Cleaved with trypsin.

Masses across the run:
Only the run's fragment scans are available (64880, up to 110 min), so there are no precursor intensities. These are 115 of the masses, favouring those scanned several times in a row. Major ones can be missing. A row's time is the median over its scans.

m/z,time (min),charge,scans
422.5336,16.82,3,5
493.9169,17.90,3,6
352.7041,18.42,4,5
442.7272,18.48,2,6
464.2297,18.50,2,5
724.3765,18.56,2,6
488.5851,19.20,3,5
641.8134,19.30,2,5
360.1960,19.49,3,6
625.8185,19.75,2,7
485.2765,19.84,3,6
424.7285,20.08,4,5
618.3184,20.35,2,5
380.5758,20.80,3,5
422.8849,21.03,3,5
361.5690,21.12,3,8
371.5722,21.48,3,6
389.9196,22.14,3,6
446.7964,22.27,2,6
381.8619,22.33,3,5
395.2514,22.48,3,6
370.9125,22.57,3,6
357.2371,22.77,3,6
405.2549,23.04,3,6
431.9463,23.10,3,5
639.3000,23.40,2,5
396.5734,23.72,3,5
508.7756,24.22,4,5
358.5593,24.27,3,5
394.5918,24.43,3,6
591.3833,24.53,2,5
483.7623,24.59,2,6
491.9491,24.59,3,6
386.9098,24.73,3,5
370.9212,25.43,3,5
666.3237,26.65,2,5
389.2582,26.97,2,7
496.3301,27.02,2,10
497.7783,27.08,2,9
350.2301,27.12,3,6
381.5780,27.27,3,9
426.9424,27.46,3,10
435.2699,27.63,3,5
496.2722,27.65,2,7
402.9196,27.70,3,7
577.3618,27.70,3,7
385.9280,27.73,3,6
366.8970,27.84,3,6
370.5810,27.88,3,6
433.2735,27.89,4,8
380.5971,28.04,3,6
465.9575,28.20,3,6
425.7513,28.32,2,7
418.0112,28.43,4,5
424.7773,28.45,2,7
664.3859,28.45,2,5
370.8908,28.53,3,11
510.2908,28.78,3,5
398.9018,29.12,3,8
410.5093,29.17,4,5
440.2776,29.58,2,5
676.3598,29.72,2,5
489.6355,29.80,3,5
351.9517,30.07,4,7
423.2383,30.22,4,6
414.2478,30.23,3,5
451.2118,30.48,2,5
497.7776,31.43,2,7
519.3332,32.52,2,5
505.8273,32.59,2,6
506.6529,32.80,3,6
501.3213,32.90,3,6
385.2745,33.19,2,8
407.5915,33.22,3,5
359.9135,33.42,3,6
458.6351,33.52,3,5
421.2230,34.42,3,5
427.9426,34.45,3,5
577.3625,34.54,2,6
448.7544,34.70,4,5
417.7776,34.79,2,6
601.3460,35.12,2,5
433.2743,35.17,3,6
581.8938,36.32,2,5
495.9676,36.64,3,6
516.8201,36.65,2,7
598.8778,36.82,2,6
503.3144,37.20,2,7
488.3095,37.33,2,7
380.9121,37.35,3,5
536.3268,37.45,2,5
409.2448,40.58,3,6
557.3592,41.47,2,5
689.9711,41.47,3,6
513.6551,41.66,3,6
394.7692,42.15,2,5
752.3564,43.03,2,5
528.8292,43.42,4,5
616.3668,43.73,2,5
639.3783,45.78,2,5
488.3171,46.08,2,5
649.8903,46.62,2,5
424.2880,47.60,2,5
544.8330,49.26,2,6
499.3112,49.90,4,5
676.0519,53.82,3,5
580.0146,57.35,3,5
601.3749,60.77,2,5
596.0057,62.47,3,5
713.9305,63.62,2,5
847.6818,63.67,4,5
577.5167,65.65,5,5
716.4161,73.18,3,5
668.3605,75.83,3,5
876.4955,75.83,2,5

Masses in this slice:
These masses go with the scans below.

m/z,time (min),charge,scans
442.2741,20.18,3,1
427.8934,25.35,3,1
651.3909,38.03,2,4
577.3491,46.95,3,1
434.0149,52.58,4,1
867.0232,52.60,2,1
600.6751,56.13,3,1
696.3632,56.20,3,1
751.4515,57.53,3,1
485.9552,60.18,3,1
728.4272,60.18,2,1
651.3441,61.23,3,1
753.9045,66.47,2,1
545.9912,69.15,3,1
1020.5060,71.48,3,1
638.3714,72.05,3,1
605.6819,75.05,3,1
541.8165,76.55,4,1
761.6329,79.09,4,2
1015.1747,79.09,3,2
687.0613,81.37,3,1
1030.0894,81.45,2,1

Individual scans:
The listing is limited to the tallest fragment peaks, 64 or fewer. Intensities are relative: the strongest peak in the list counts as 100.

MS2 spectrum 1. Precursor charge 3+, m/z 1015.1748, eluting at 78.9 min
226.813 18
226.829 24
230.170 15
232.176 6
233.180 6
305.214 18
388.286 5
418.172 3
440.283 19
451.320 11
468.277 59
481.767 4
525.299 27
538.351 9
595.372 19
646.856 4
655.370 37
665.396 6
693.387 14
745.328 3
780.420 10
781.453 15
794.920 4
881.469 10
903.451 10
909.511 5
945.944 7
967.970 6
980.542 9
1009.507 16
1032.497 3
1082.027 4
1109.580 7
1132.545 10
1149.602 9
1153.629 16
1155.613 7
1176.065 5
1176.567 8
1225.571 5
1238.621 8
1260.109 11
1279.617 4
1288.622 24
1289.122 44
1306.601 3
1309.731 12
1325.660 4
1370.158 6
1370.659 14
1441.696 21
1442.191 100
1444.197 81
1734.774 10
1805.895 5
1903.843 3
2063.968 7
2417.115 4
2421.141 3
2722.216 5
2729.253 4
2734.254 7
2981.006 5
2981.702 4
Peak identities: 305.214 (cleaved tag) | 440.283 (a1) | 451.320 (y1) | 468.277 (b1) | 525.299 (b2) | 538.351 (y2) | 595.372 (y3) | 646.856 (y8-NH3 2+) | 655.370 (y8 2+) | 665.396 (a4) | 693.387 (b4) | 780.420 (b5) | 781.453 (y4) | 881.469 (b6) | 903.451 (y12 2+) | 909.511 (y5) | 945.944 (b14 2+) | 967.970 (y13 2+) | 980.542 (b7) | 1009.507 (precursor-NH3 3+) | 1032.497 (y14 2+) | 1082.027 (y15 2+) | 1109.580 (b8) | 1132.545 (y16 2+) | 1153.629 (y7) | 1176.065 (y17 2+) | 1176.567 (y17 2+ M+1) | 1238.621 (b9) | 1260.109 (y19 2+) | 1279.617 (y20-H2O 2+) | 1288.622 (y20 2+) | 1289.122 (y20 2+ M+1) | 1309.731 (y8) | 1325.660 (b10) | 1734.774 (b13) | 1805.895 (y12) | 2063.968 (y14)
Likeliest peptide: [+304.2071]-YGPASTVEESMYDRPFQWGSK[+304.2071]
Confidence: confident

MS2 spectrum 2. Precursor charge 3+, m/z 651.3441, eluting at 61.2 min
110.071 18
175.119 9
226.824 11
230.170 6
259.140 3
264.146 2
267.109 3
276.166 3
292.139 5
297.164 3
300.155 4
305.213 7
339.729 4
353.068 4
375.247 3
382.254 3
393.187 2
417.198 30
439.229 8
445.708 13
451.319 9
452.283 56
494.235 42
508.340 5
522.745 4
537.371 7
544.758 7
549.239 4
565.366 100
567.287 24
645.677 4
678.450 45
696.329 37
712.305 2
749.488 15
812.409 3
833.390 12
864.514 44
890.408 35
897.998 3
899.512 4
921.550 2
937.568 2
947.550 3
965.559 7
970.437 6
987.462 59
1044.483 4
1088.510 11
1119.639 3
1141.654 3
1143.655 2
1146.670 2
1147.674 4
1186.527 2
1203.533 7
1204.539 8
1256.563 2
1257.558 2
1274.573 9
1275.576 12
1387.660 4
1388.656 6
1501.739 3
Peak identities: 110.071 (immonium H) | 175.119 (y1) | 259.140 (y2-NH3) | 267.109 (int. HE) | 276.166 (y2) | 292.139 (int. PGH) | 300.155 (int. IAD) | 305.213 (cleaved tag) | 393.187 (int. TPGH) | 417.198 (y6 2+) | 439.229 (y3) | 445.708 (y7 2+) | 452.283 (b1) | 494.235 (y8 2+) | 537.371 (a2) | 544.758 (y9 2+) | 549.239 (int. PGHEQ) | 565.366 (b2) | 567.287 (y4) | 678.450 (b3) | 696.329 (y5) | 712.305 (int. PGHEQY) | 749.488 (b4) | 833.390 (y6) | 864.514 (b5) | 890.408 (y7) | 937.568 (a6) | 947.550 (b6-H2O) | 965.559 (b6) | 970.437 (y8-NH3) | 987.462 (y8) | 1088.510 (y9) | 1119.639 (b8) | 1203.533 (y10) | 1204.539 (y10 M+1) | 1256.563 (y11-H2O) | 1257.558 (y11-NH3) | 1274.573 (y11) | 1275.576 (y11 M+1) | 1387.660 (y12) | 1388.656 (y12 M+1)
Likeliest peptide: [+304.2071]-FIIADTPGHEQYTR
Confidence: confident

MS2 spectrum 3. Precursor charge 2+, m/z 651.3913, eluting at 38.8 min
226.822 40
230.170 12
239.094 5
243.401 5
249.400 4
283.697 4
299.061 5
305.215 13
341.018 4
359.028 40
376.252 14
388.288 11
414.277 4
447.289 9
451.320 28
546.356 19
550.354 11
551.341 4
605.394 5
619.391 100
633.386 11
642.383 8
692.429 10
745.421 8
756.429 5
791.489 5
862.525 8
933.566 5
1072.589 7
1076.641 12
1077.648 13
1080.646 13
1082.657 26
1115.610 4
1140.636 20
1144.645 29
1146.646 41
Peak identities: 305.215 (cleaved tag) | 376.252 (b1) | 447.289 (b2) | 451.320 (y1) | 546.356 (b3) | 605.394 (a4) | 619.391 (precursor-CH4SO 2+) | 633.386 (b4) | 642.383 (precursor-H2O 2+) | 692.429 (y4-CH4SO) | 756.429 (y4)
Likeliest peptide: [+304.2071]-AAVSM[+15.9949]AK[+304.2071]
Confidence: confident

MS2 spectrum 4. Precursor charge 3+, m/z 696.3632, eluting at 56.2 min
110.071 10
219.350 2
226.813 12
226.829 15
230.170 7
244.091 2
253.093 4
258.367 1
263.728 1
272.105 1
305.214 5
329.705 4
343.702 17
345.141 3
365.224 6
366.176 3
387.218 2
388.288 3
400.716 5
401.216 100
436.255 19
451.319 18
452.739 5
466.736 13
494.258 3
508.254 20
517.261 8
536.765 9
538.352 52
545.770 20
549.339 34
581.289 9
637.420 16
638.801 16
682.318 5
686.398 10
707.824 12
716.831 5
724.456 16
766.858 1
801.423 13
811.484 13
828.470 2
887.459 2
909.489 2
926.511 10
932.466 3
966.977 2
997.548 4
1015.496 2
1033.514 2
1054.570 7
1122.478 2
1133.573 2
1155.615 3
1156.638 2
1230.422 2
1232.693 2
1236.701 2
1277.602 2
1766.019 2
Peak identities: 110.071 (immonium H) | 244.091 (int. GAD) | 253.093 (int. HD) | 305.214 (cleaved tag) | 343.702 (b3 2+) | 345.141 (int. TGAD) | 366.176 (int. LHD) | 401.216 (b4 2+) | 436.255 (b1) | 451.319 (y1) | 466.736 (b5 2+) | 508.254 (b6-H2O 2+) | 517.261 (b6 2+) | 536.765 (b7-H2O 2+) | 538.352 (y2) | 545.770 (b7 2+) | 549.339 (b2) | 581.289 (b8 2+) | 637.420 (y3) | 638.801 (b9 2+) | 682.318 (b10 2+) | 686.398 (b3) | 716.831 (b11-H2O 2+) | 724.456 (y4) | 801.423 (b4) | 811.484 (y5) | 909.489 (y6-NH3) | 926.511 (y6) | 932.466 (b5) | 997.548 (y7) | 1015.496 (b6-H2O) | 1033.514 (b6) | 1054.570 (y8) | 1155.615 (y9)
Likeliest peptide: [+304.2071]-MLHDMTGADSSVSK[+304.2071]
Confidence: confident

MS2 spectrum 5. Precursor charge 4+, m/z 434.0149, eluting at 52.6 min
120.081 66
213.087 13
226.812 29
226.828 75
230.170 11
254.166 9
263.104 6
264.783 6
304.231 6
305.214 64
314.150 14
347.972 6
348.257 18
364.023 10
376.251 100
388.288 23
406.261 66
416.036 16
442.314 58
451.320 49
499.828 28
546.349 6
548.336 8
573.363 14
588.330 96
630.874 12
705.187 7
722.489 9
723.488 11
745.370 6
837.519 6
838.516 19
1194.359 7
Peak identities: 120.081 (immonium F) | 213.087 (int. PD) | 263.104 (int. DF) | 305.214 (cleaved tag) | 348.257 (a1) | 376.251 (b1) | 442.314 (y2 2+) | 451.320 (y1) | 499.828 (y3 2+) | 548.336 (int. DK[+304.2071]) | 573.363 (y4 2+) | 588.330 (b3) | 630.874 (y5 2+)
Likeliest peptide: [+304.2071]-APDFDK[+304.2071]K[+304.2071]
Confidence: confident

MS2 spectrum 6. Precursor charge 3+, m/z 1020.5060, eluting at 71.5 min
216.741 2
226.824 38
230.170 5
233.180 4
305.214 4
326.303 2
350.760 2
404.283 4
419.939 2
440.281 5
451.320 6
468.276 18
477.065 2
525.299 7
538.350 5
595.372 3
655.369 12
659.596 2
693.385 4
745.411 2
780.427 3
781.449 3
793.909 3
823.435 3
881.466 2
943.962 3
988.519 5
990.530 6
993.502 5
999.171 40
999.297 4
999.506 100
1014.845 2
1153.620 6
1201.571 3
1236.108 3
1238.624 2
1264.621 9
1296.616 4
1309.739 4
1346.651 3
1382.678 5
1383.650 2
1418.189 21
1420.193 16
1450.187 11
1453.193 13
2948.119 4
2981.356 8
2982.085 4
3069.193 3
Compared with scan 1, this peptide measures about 15.99 Da heavier. The peaks in common include scan 1's b9, y1, y2, y3, y4, y7, y8 and y8 2+. Shifted by that mass, divided by the ion's charge: that scan's y20 2+ to 1296.616.
Peak identities: 305.214 (cleaved tag) | 440.281 (a1) | 451.320 (y1) | 468.276 (b1) | 525.299 (b2) | 538.350 (y2) | 595.372 (y3) | 655.369 (y8 2+) | 693.385 (b4) | 780.427 (b5) | 781.449 (y4) | 881.466 (b6) | 999.171 (precursor-CH4SO 3+) | 999.506 (precursor-CH4SO 3+ M+1) | 1153.620 (y7) | 1238.624 (b9) | 1264.621 (y20-CH4SO 2+) | 1296.616 (y20 2+) | 1309.739 (y8)
Likeliest peptide: [+304.2071]-YGPASTVEESM[+15.9949]YDRPFQWGSK[+304.2071]
Confidence: confident

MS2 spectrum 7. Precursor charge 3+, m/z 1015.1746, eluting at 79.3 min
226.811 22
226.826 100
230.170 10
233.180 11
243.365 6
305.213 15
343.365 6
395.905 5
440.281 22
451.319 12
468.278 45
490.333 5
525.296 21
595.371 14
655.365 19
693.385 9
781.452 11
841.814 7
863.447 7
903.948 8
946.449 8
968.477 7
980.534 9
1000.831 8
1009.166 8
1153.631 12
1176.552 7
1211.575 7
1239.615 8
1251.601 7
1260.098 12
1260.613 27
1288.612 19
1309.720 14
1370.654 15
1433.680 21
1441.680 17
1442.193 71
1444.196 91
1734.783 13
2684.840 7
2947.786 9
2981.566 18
Same precursor as scan 1 and at about the same time. Recurring here: that scan's y1, y3, y4, y7, y8, y8 2+, y19 2+ and y20 2+.
Peak identities: 305.213 (cleaved tag) | 440.281 (a1) | 451.319 (y1) | 468.278 (b1) | 525.296 (b2) | 595.371 (y3) | 655.365 (y8 2+) | 693.385 (b4) | 781.452 (y4) | 863.447 (b6-H2O) | 980.534 (b7) | 1009.166 (precursor-H2O 3+) | 1153.631 (y7) | 1211.575 (y18 2+) | 1251.601 (y19-NH3 2+) | 1260.098 (y19 2+) | 1288.612 (y20 2+) | 1309.720 (y8) | 1734.783 (b13)
Likeliest peptide: [+304.2071]-YGPASTVEESMYDRPFQWGSK[+304.2071]
Confidence: confident

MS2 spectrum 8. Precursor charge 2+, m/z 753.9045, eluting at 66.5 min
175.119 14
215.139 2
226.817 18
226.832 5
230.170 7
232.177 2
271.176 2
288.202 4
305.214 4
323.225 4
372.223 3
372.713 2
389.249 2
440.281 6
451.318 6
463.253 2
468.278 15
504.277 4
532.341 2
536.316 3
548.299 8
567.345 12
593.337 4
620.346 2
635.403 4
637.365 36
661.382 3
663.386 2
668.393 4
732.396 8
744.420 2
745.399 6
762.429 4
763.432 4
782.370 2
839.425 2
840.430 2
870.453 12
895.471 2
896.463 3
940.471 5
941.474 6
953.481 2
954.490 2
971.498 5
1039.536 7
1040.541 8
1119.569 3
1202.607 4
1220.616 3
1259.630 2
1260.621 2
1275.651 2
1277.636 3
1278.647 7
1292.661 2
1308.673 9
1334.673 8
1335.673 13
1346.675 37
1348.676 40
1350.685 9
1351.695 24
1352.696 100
Peak identities: 175.119 (y1) | 271.176 (y2-NH3) | 288.202 (y2) | 305.214 (cleaved tag) | 372.223 (y3-NH3) | 389.249 (y3) | 440.281 (a1) | 463.253 (int. TFTL) | 468.278 (b1) | 536.316 (y4) | 567.345 (b2) | 637.365 (y5) | 668.393 (b3) | 745.399 (precursor-NH3 2+) | 839.425 (y7) | 870.453 (b5) | 940.471 (y8) | 941.474 (y8 M+1) | 953.481 (b6-H2O) | 971.498 (b6) | 1039.536 (y9) | 1040.541 (y9 M+1)
Likeliest peptide: [+304.2071]-YVTSDTFTLR
Confidence: probable

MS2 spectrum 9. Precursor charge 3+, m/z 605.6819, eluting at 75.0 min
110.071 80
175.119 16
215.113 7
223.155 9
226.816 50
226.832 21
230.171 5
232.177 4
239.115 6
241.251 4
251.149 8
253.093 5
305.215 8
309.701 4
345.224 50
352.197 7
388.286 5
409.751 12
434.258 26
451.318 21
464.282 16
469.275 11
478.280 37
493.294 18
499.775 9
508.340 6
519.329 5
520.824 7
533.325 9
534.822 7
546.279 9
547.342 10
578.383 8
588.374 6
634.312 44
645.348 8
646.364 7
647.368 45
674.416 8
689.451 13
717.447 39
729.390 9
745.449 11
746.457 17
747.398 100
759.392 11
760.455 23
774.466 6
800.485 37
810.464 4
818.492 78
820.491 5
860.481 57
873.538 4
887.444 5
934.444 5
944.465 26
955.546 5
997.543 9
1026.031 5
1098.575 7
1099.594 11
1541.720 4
Peak identities: 110.071 (immonium H) | 175.119 (y1) | 215.113 (y2-NH3) | 223.155 (int. HI-CO) | 239.115 (int. TH) | 251.149 (int. HI) | 305.215 (cleaved tag) | 345.224 (y3) | 352.197 (int. ITH) | 434.258 (b1) | 469.275 (b6-H2O 2+) | 478.280 (b6 2+) | 534.822 (b7 2+) | 547.342 (b2) | 634.312 (y6) | 689.451 (a4) | 717.447 (b4) | 729.390 (y7-H2O) | 747.398 (y7) | 800.485 (b5-H2O) | 818.492 (b5) | 860.481 (y8) | 955.546 (b6) | 997.543 (y9)
Likeliest peptide: [+304.2071]-ELGITHIISSDLGR
Confidence: confident
Likely also present: [+304.2071]-EVNLLGQNVNAWR (3+), giving 533.325 (b2) | 546.279 (y4) | 645.348 (y5) | 647.368 (b3) | 759.392 (y6) | 760.455 (b4) | 873.538 (b5) | 887.444 (y7) | 944.465 (y8)

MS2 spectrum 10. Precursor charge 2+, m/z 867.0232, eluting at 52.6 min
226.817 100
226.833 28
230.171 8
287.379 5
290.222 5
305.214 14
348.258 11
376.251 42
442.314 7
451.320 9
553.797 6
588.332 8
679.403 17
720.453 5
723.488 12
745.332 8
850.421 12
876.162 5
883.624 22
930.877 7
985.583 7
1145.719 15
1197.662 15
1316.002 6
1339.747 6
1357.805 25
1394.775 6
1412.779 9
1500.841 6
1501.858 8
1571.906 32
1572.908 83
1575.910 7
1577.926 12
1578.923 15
The same neutral mass as scan 5, at another charge and at about the same time. The peaks in common include that scan's b1, b3 and y1.
Peak identities: 305.214 (cleaved tag) | 348.258 (a1) | 376.251 (b1) | 451.320 (y1) | 588.332 (b3) | 679.403 (y6 2+) | 850.421 (b5) | 883.624 (y2) | 1145.719 (y4) | 1357.805 (y6)
Likeliest peptide: [+304.2071]-APDFDK[+304.2071]K[+304.2071]
Confidence: probable

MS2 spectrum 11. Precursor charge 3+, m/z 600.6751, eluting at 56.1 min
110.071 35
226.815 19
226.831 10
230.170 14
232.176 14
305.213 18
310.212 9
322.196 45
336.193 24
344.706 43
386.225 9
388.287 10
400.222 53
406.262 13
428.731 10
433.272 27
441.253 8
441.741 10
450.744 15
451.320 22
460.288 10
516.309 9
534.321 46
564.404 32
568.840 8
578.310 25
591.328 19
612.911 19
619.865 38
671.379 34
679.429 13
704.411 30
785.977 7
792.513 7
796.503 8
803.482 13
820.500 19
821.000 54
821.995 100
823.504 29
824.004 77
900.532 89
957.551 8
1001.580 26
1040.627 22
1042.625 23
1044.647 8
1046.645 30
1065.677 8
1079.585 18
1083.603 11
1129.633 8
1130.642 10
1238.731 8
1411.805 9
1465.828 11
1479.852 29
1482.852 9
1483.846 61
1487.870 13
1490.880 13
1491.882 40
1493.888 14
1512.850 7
Peak identities: 110.071 (immonium H) | 305.213 (cleaved tag) | 310.212 (int. PVI) | 336.193 (b3 2+) | 400.222 (b4 2+) | 433.272 (b1) | 441.253 (int. PVIM) | 441.741 (b5-H2O 2+) | 450.744 (b5 2+) | 460.288 (y4) | 516.309 (b2-H2O) | 534.321 (b2) | 591.328 (y5) | 671.379 (b3) | 704.411 (y6) | 803.482 (y7) | 900.532 (y8) | 1001.580 (y9) | 1079.585 (b7-NH3) | 1129.633 (y10) | 1130.642 (y10 M+1)
Likeliest peptide: [+304.2071]-QTHQTPVIMLTAR
Confidence: confident

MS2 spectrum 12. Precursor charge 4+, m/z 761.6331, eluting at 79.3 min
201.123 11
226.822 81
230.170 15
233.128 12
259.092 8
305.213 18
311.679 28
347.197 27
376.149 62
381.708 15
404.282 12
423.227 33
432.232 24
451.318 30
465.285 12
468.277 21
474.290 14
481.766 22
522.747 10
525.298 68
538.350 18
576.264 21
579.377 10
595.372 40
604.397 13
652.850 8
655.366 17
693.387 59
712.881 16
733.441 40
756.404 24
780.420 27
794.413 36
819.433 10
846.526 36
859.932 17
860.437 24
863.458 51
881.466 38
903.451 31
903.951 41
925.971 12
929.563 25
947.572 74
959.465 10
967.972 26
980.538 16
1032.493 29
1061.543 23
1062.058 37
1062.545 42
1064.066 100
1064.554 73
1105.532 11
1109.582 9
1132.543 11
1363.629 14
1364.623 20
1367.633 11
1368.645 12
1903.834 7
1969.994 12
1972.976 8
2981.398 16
Same neutral mass as scan 1, at another charge and at about the same time. Shared peaks include scan 1's y1, y2, y3, y8 2+, y12 2+, y13 2+, y14 2+ and y16 2+.
Peak identities: 305.213 (cleaved tag) | 451.318 (y1) | 468.277 (b1) | 525.298 (b2) | 538.350 (y2) | 595.372 (y3) | 655.366 (y8 2+) | 693.387 (b4) | 712.881 (y9 2+) | 780.420 (b5) | 794.413 (y10 2+) | 859.932 (y11 2+) | 860.437 (y11 2+ M+1) | 863.458 (b6-H2O) | 881.466 (b6) | 903.451 (y12 2+) | 903.951 (y12 2+ M+1) | 959.465 (y13-NH3 2+) | 967.972 (y13 2+) | 980.538 (b7) | 1032.493 (y14 2+) | 1109.582 (b8) | 1132.543 (y16 2+)
Likeliest peptide: [+304.2071]-YGPASTVEESMYDRPFQWGSK[+304.2071]
Confidence: confident

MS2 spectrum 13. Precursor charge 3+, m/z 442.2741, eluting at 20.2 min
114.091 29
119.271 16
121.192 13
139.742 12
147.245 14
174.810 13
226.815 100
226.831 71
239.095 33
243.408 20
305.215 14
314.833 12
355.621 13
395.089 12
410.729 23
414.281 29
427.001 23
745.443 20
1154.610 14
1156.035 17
Peak identities: none made
Likeliest peptide: not identified

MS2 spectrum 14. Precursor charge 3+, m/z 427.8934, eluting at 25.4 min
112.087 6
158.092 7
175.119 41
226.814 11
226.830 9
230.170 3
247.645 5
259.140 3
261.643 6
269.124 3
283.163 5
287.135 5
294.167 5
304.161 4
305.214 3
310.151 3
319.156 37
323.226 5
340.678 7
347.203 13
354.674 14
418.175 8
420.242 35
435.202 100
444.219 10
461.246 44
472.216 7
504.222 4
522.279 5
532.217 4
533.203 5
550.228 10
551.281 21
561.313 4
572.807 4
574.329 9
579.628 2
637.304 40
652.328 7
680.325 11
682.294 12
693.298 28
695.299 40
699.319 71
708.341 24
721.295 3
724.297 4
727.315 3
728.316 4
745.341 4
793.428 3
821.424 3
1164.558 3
Peak identities: 112.087 (immonium R-NH3) | 158.092 (y1-NH3) | 175.119 (y1) | 259.140 (y2-NH3) | 261.643 (b4 2+) | 269.124 (int. NAT-H2O) | 287.135 (int. NAT) | 294.167 (b2) | 310.151 (b5-H2O 2+) | 319.156 (b5 2+) | 347.203 (y3) | 354.674 (b6 2+) | 444.219 (y4-NH3) | 461.246 (y4) | 522.279 (b4) | 572.807 (y10 2+) | 574.329 (y5) | 637.304 (b5) | 708.341 (b6) | 793.428 (a7) | 821.424 (b7)
Likeliest peptide: HRVEDALNATR
Confidence: confident

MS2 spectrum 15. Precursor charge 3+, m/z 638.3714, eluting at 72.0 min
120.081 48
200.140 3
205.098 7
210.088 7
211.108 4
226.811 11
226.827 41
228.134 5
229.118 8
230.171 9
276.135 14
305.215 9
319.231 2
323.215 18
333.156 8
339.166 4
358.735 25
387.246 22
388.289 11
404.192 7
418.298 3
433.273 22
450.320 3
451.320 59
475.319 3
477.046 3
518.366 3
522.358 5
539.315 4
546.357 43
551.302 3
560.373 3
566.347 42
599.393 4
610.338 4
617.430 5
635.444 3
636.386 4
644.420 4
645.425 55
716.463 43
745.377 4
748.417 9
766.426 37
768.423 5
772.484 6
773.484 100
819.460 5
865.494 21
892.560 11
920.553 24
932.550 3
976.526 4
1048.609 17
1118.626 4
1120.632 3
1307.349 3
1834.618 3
Peak identities: 120.081 (immonium F) | 200.140 (int. QV-CO) | 205.098 (int. GF) | 211.108 (int. VE-H2O) | 228.134 (int. QV) | 229.118 (int. VE) | 276.135 (int. FQ) | 305.215 (cleaved tag) | 333.156 (int. GFQ) | 404.192 (int. AGFQ) | 433.273 (b1) | 451.320 (y1) | 518.366 (a2) | 546.357 (b2) | 566.347 (y2) | 617.430 (a3) | 645.425 (b3) | 716.463 (b4) | 748.417 (y4-H2O) | 766.426 (y4) | 773.484 (b5) | 865.494 (y5) | 892.560 (a6) | 920.553 (b6) | 976.526 (y6-NH3) | 1048.609 (b7)
Likeliest peptide: [+304.2071]-QLVAGFQVEADK[+304.2071]
Confidence: confident

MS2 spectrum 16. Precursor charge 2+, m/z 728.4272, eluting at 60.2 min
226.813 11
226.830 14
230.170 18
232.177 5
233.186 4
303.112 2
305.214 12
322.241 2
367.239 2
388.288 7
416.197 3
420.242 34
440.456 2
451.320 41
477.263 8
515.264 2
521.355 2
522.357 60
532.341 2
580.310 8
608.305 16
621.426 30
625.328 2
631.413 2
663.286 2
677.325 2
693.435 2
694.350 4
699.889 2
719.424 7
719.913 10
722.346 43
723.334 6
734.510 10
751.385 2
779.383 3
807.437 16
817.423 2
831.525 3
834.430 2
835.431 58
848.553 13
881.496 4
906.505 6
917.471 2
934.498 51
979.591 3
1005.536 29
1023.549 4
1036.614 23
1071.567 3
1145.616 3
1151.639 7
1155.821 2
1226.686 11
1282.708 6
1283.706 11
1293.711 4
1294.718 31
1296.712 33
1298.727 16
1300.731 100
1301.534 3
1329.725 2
Peak identities: 303.112 (int. GMN) | 305.214 (cleaved tag) | 416.197 (int. GMNL) | 420.242 (b1) | 451.320 (y1) | 477.263 (b2) | 522.357 (y2) | 580.310 (a3) | 608.305 (b3) | 621.426 (y3) | 694.350 (a4) | 719.424 (precursor-H2O 2+) | 719.913 (precursor-NH3 2+) | 722.346 (b4) | 734.510 (y4) | 807.437 (a5) | 817.423 (b5-H2O) | 831.525 (y5-NH3) | 835.431 (b5) | 848.553 (y5) | 906.505 (a6) | 917.471 (b6-NH3) | 934.498 (b6) | 979.591 (y6) | 1005.536 (b7) | 1036.614 (y7)
Likeliest peptide: [+304.2071]-DGMNLVAK[+304.2071]
Confidence: confident

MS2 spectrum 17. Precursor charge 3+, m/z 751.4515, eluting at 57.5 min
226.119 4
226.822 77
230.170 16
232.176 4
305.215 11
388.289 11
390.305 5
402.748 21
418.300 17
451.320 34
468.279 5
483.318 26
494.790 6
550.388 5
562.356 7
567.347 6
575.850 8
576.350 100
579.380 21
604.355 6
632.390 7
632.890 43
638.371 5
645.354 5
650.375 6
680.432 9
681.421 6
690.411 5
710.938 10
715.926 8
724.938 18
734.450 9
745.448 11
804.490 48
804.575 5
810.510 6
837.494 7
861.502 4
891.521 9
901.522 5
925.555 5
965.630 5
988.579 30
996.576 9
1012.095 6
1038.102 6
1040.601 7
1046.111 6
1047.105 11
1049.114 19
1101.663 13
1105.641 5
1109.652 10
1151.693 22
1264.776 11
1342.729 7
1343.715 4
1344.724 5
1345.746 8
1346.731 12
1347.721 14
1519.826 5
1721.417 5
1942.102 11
Peak identities: 226.119 (int. PQ) | 305.215 (cleaved tag) | 390.305 (a1) | 402.748 (y4 2+) | 418.300 (b1) | 451.320 (y1) | 483.318 (b3 2+) | 494.790 (y6 2+) | 562.356 (y2-NH3) | 567.347 (b5-H2O 2+) | 576.350 (b5 2+) | 579.380 (y2) | 632.890 (b6 2+) | 681.421 (b7 2+) | 690.411 (y3-NH3) | 715.926 (b8-H2O 2+) | 724.938 (b8 2+) | 745.448 (precursor-H2O 3+) | 804.490 (y4) | 837.494 (b10 2+) | 891.521 (y5) | 901.522 (b11 2+) | 965.630 (b3) | 988.579 (y6) | 1101.663 (y7) | 1151.693 (b5) | 1264.776 (b6)
Likeliest peptide: [+304.2071]-IK[+304.2071]DADLPSPQQK[+304.2071]
Confidence: confident

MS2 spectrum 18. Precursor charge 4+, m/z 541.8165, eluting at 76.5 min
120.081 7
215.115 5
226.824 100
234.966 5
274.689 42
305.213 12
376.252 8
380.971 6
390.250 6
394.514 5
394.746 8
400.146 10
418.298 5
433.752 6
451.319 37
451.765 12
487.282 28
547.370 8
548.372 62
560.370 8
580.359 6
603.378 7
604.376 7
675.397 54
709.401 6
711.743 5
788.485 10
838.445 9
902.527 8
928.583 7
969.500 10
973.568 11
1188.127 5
Peak identities: 274.689 (y2 2+) | 305.213 (cleaved tag) | 376.252 (b1) | 451.319 (y1) | 487.282 (y6-H2O 2+) | 548.372 (y2) | 560.370 (b3) | 675.397 (b4) | 788.485 (b5) | 902.527 (b6) | 973.568 (b7)
Likeliest peptide: [+304.2071]-AALDINAISNSEIPK[+304.2071]
Confidence: confident

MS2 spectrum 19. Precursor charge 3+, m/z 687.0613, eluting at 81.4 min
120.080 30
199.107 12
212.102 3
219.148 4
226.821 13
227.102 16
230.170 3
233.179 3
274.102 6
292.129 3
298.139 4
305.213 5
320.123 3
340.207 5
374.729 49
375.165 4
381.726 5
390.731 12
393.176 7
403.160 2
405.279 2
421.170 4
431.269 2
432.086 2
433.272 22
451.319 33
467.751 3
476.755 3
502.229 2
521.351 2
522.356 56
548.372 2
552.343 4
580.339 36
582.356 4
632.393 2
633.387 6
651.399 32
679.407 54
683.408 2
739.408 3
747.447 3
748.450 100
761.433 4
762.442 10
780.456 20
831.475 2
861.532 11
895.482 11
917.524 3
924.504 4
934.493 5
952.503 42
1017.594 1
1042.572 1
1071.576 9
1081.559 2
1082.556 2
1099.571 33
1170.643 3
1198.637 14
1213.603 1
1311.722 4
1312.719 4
Peak identities: 120.080 (immonium F) | 199.107 (int. PE-CO) | 227.102 (int. PE) | 274.102 (int. TDG) | 298.139 (int. PEA) | 305.213 (cleaved tag) | 320.123 (int. DGF) | 374.729 (y4 2+) | 405.279 (a1) | 421.170 (int. TDGF) | 431.269 (y5 2+) | 433.272 (b1) | 451.319 (y1) | 522.356 (y2) | 552.343 (a2) | 580.339 (b2) | 633.387 (y3-H2O) | 651.399 (y3) | 679.407 (b3) | 748.450 (y4) | 762.442 (b4-H2O) | 780.456 (b4) | 861.532 (y5) | 895.482 (b5) | 924.504 (a6) | 934.493 (b6-H2O) | 952.503 (b6) | 1071.576 (a7) | 1081.559 (b7-H2O) | 1082.556 (b7-H2O M+1) | 1099.571 (b7) | 1170.643 (a8) | 1198.637 (b8) | 1311.722 (b9) | 1312.719 (b9 M+1)
Likeliest peptide: [+304.2071]-QFVTDGFVLPEAK[+304.2071]
Confidence: confident

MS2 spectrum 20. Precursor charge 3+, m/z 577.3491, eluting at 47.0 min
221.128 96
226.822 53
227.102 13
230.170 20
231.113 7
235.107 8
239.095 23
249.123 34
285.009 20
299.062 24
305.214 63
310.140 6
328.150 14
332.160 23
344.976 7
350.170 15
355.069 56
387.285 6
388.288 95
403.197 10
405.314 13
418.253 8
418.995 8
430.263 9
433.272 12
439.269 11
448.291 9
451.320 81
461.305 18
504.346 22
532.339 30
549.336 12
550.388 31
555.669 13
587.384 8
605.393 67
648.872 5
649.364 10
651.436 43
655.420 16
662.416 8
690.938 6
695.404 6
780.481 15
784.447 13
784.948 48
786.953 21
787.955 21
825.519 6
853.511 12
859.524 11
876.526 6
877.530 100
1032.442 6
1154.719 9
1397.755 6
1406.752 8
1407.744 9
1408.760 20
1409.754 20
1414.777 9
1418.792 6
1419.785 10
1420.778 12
Peak identities: none made
Likeliest peptide: unknown

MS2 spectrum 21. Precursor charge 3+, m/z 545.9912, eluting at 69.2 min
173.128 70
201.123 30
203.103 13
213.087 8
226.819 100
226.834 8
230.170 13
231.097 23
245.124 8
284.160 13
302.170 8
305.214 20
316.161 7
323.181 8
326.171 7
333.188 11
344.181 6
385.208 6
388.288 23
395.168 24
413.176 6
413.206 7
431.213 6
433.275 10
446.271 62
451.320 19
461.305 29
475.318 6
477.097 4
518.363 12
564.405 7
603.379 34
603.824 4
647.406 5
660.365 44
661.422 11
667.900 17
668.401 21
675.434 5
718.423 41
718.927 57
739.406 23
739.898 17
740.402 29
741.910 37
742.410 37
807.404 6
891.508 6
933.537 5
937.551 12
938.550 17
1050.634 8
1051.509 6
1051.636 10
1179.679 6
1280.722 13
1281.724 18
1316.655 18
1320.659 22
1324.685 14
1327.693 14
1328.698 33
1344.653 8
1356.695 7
Peak identities: 173.128 (a2) | 201.123 (b2) | 245.124 (y2-NH3) | 284.160 (b3-H2O) | 302.170 (b3) | 305.214 (cleaved tag) | 316.161 (y3-NH3) | 326.171 (int. LTE-H2O) | 333.188 (y3) | 344.181 (int. LTE) | 413.206 (b4-H2O) | 431.213 (b4) | 446.271 (y4) | 603.379 (y8 2+) | 647.406 (int. K[+304.2071]DV) | 660.365 (y6) | 661.422 (int. IK[+304.2071]D) | 667.900 (y9 2+) | 668.401 (y9 2+ M+1) | 675.434 (int. EIK[+304.2071]) | 718.423 (y10 2+) | 718.927 (y10 2+ M+1)
Likeliest peptide: SLTEIK[+304.2071]DVLASR
Confidence: confident

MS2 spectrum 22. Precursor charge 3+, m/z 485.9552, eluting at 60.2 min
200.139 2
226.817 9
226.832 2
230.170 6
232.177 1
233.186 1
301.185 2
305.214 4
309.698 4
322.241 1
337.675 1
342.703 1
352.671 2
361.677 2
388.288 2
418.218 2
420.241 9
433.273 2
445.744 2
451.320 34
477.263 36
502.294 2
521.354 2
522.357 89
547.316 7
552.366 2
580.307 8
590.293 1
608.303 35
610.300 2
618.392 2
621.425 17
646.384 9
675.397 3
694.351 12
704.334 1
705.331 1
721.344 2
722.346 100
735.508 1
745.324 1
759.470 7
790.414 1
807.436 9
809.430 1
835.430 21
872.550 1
The same neutral mass as scan 16, at another charge and at about the same time. Shared peaks include that scan's b1, b2, b3, b4, b5, y1, y2 and y3.
Peak identities: 305.214 (cleaved tag) | 420.241 (b1) | 451.320 (y1) | 477.263 (b2) | 522.357 (y2) | 580.307 (a3) | 590.293 (b3-H2O) | 608.303 (b3) | 621.425 (y3) | 694.351 (a4) | 704.334 (b4-H2O) | 722.346 (b4) | 807.436 (a5) | 835.430 (b5)
Likeliest peptide: [+304.2071]-DGMNLVAK[+304.2071]
Confidence: confident

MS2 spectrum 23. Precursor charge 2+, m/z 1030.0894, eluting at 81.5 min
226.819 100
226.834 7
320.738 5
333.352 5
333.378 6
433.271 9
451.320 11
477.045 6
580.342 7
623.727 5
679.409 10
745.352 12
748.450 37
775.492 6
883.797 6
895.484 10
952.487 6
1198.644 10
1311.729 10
Same neutral mass as scan 19, at another charge and at about the same time. Shared peaks include that scan's b1, b2, b3, b5, b8, b9, y1 and y4.
Peak identities: 433.271 (b1) | 451.320 (y1) | 580.342 (b2) | 679.409 (b3) | 748.450 (y4) | 895.484 (b5) | 1198.644 (b8) | 1311.729 (b9)
Likeliest peptide: [+304.2071]-QFVTDGFVLPEAK[+304.2071]
Confidence: confident

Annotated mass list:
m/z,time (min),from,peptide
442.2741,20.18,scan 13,unknown
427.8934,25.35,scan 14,HRVEDALNATR
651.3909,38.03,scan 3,[+304.2071]-AAVSM[+15.9949]AK[+304.2071]
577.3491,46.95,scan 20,unknown
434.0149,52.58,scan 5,[+304.2071]-APDFDK[+304.2071]K[+304.2071]
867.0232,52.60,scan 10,[+304.2071]-APDFDK[+304.2071]K[+304.2071]
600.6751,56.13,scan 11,[+304.2071]-QTHQTPVIMLTAR
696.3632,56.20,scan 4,[+304.2071]-MLHDMTGADSSVSK[+304.2071]
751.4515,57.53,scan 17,[+304.2071]-IK[+304.2071]DADLPSPQQK[+304.2071]
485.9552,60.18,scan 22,[+304.2071]-DGMNLVAK[+304.2071]
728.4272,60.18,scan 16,[+304.2071]-DGMNLVAK[+304.2071]
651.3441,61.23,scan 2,[+304.2071]-FIIADTPGHEQYTR
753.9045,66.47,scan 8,[+304.2071]-YVTSDTFTLR
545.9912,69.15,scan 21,SLTEIK[+304.2071]DVLASR
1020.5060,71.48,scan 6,[+304.2071]-YGPASTVEESM[+15.9949]YDRPFQWGSK[+304.2071]
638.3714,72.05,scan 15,[+304.2071]-QLVAGFQVEADK[+304.2071]
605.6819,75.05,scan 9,[+304.2071]-ELGITHIISSDLGR
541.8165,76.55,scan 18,[+304.2071]-AALDINAISNSEIPK[+304.2071]
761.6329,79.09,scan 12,[+304.2071]-YGPASTVEESMYDRPFQWGSK[+304.2071]
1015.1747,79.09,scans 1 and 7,[+304.2071]-YGPASTVEESMYDRPFQWGSK[+304.2071]
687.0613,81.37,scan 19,[+304.2071]-QFVTDGFVLPEAK[+304.2071]
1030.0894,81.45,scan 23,[+304.2071]-QFVTDGFVLPEAK[+304.2071]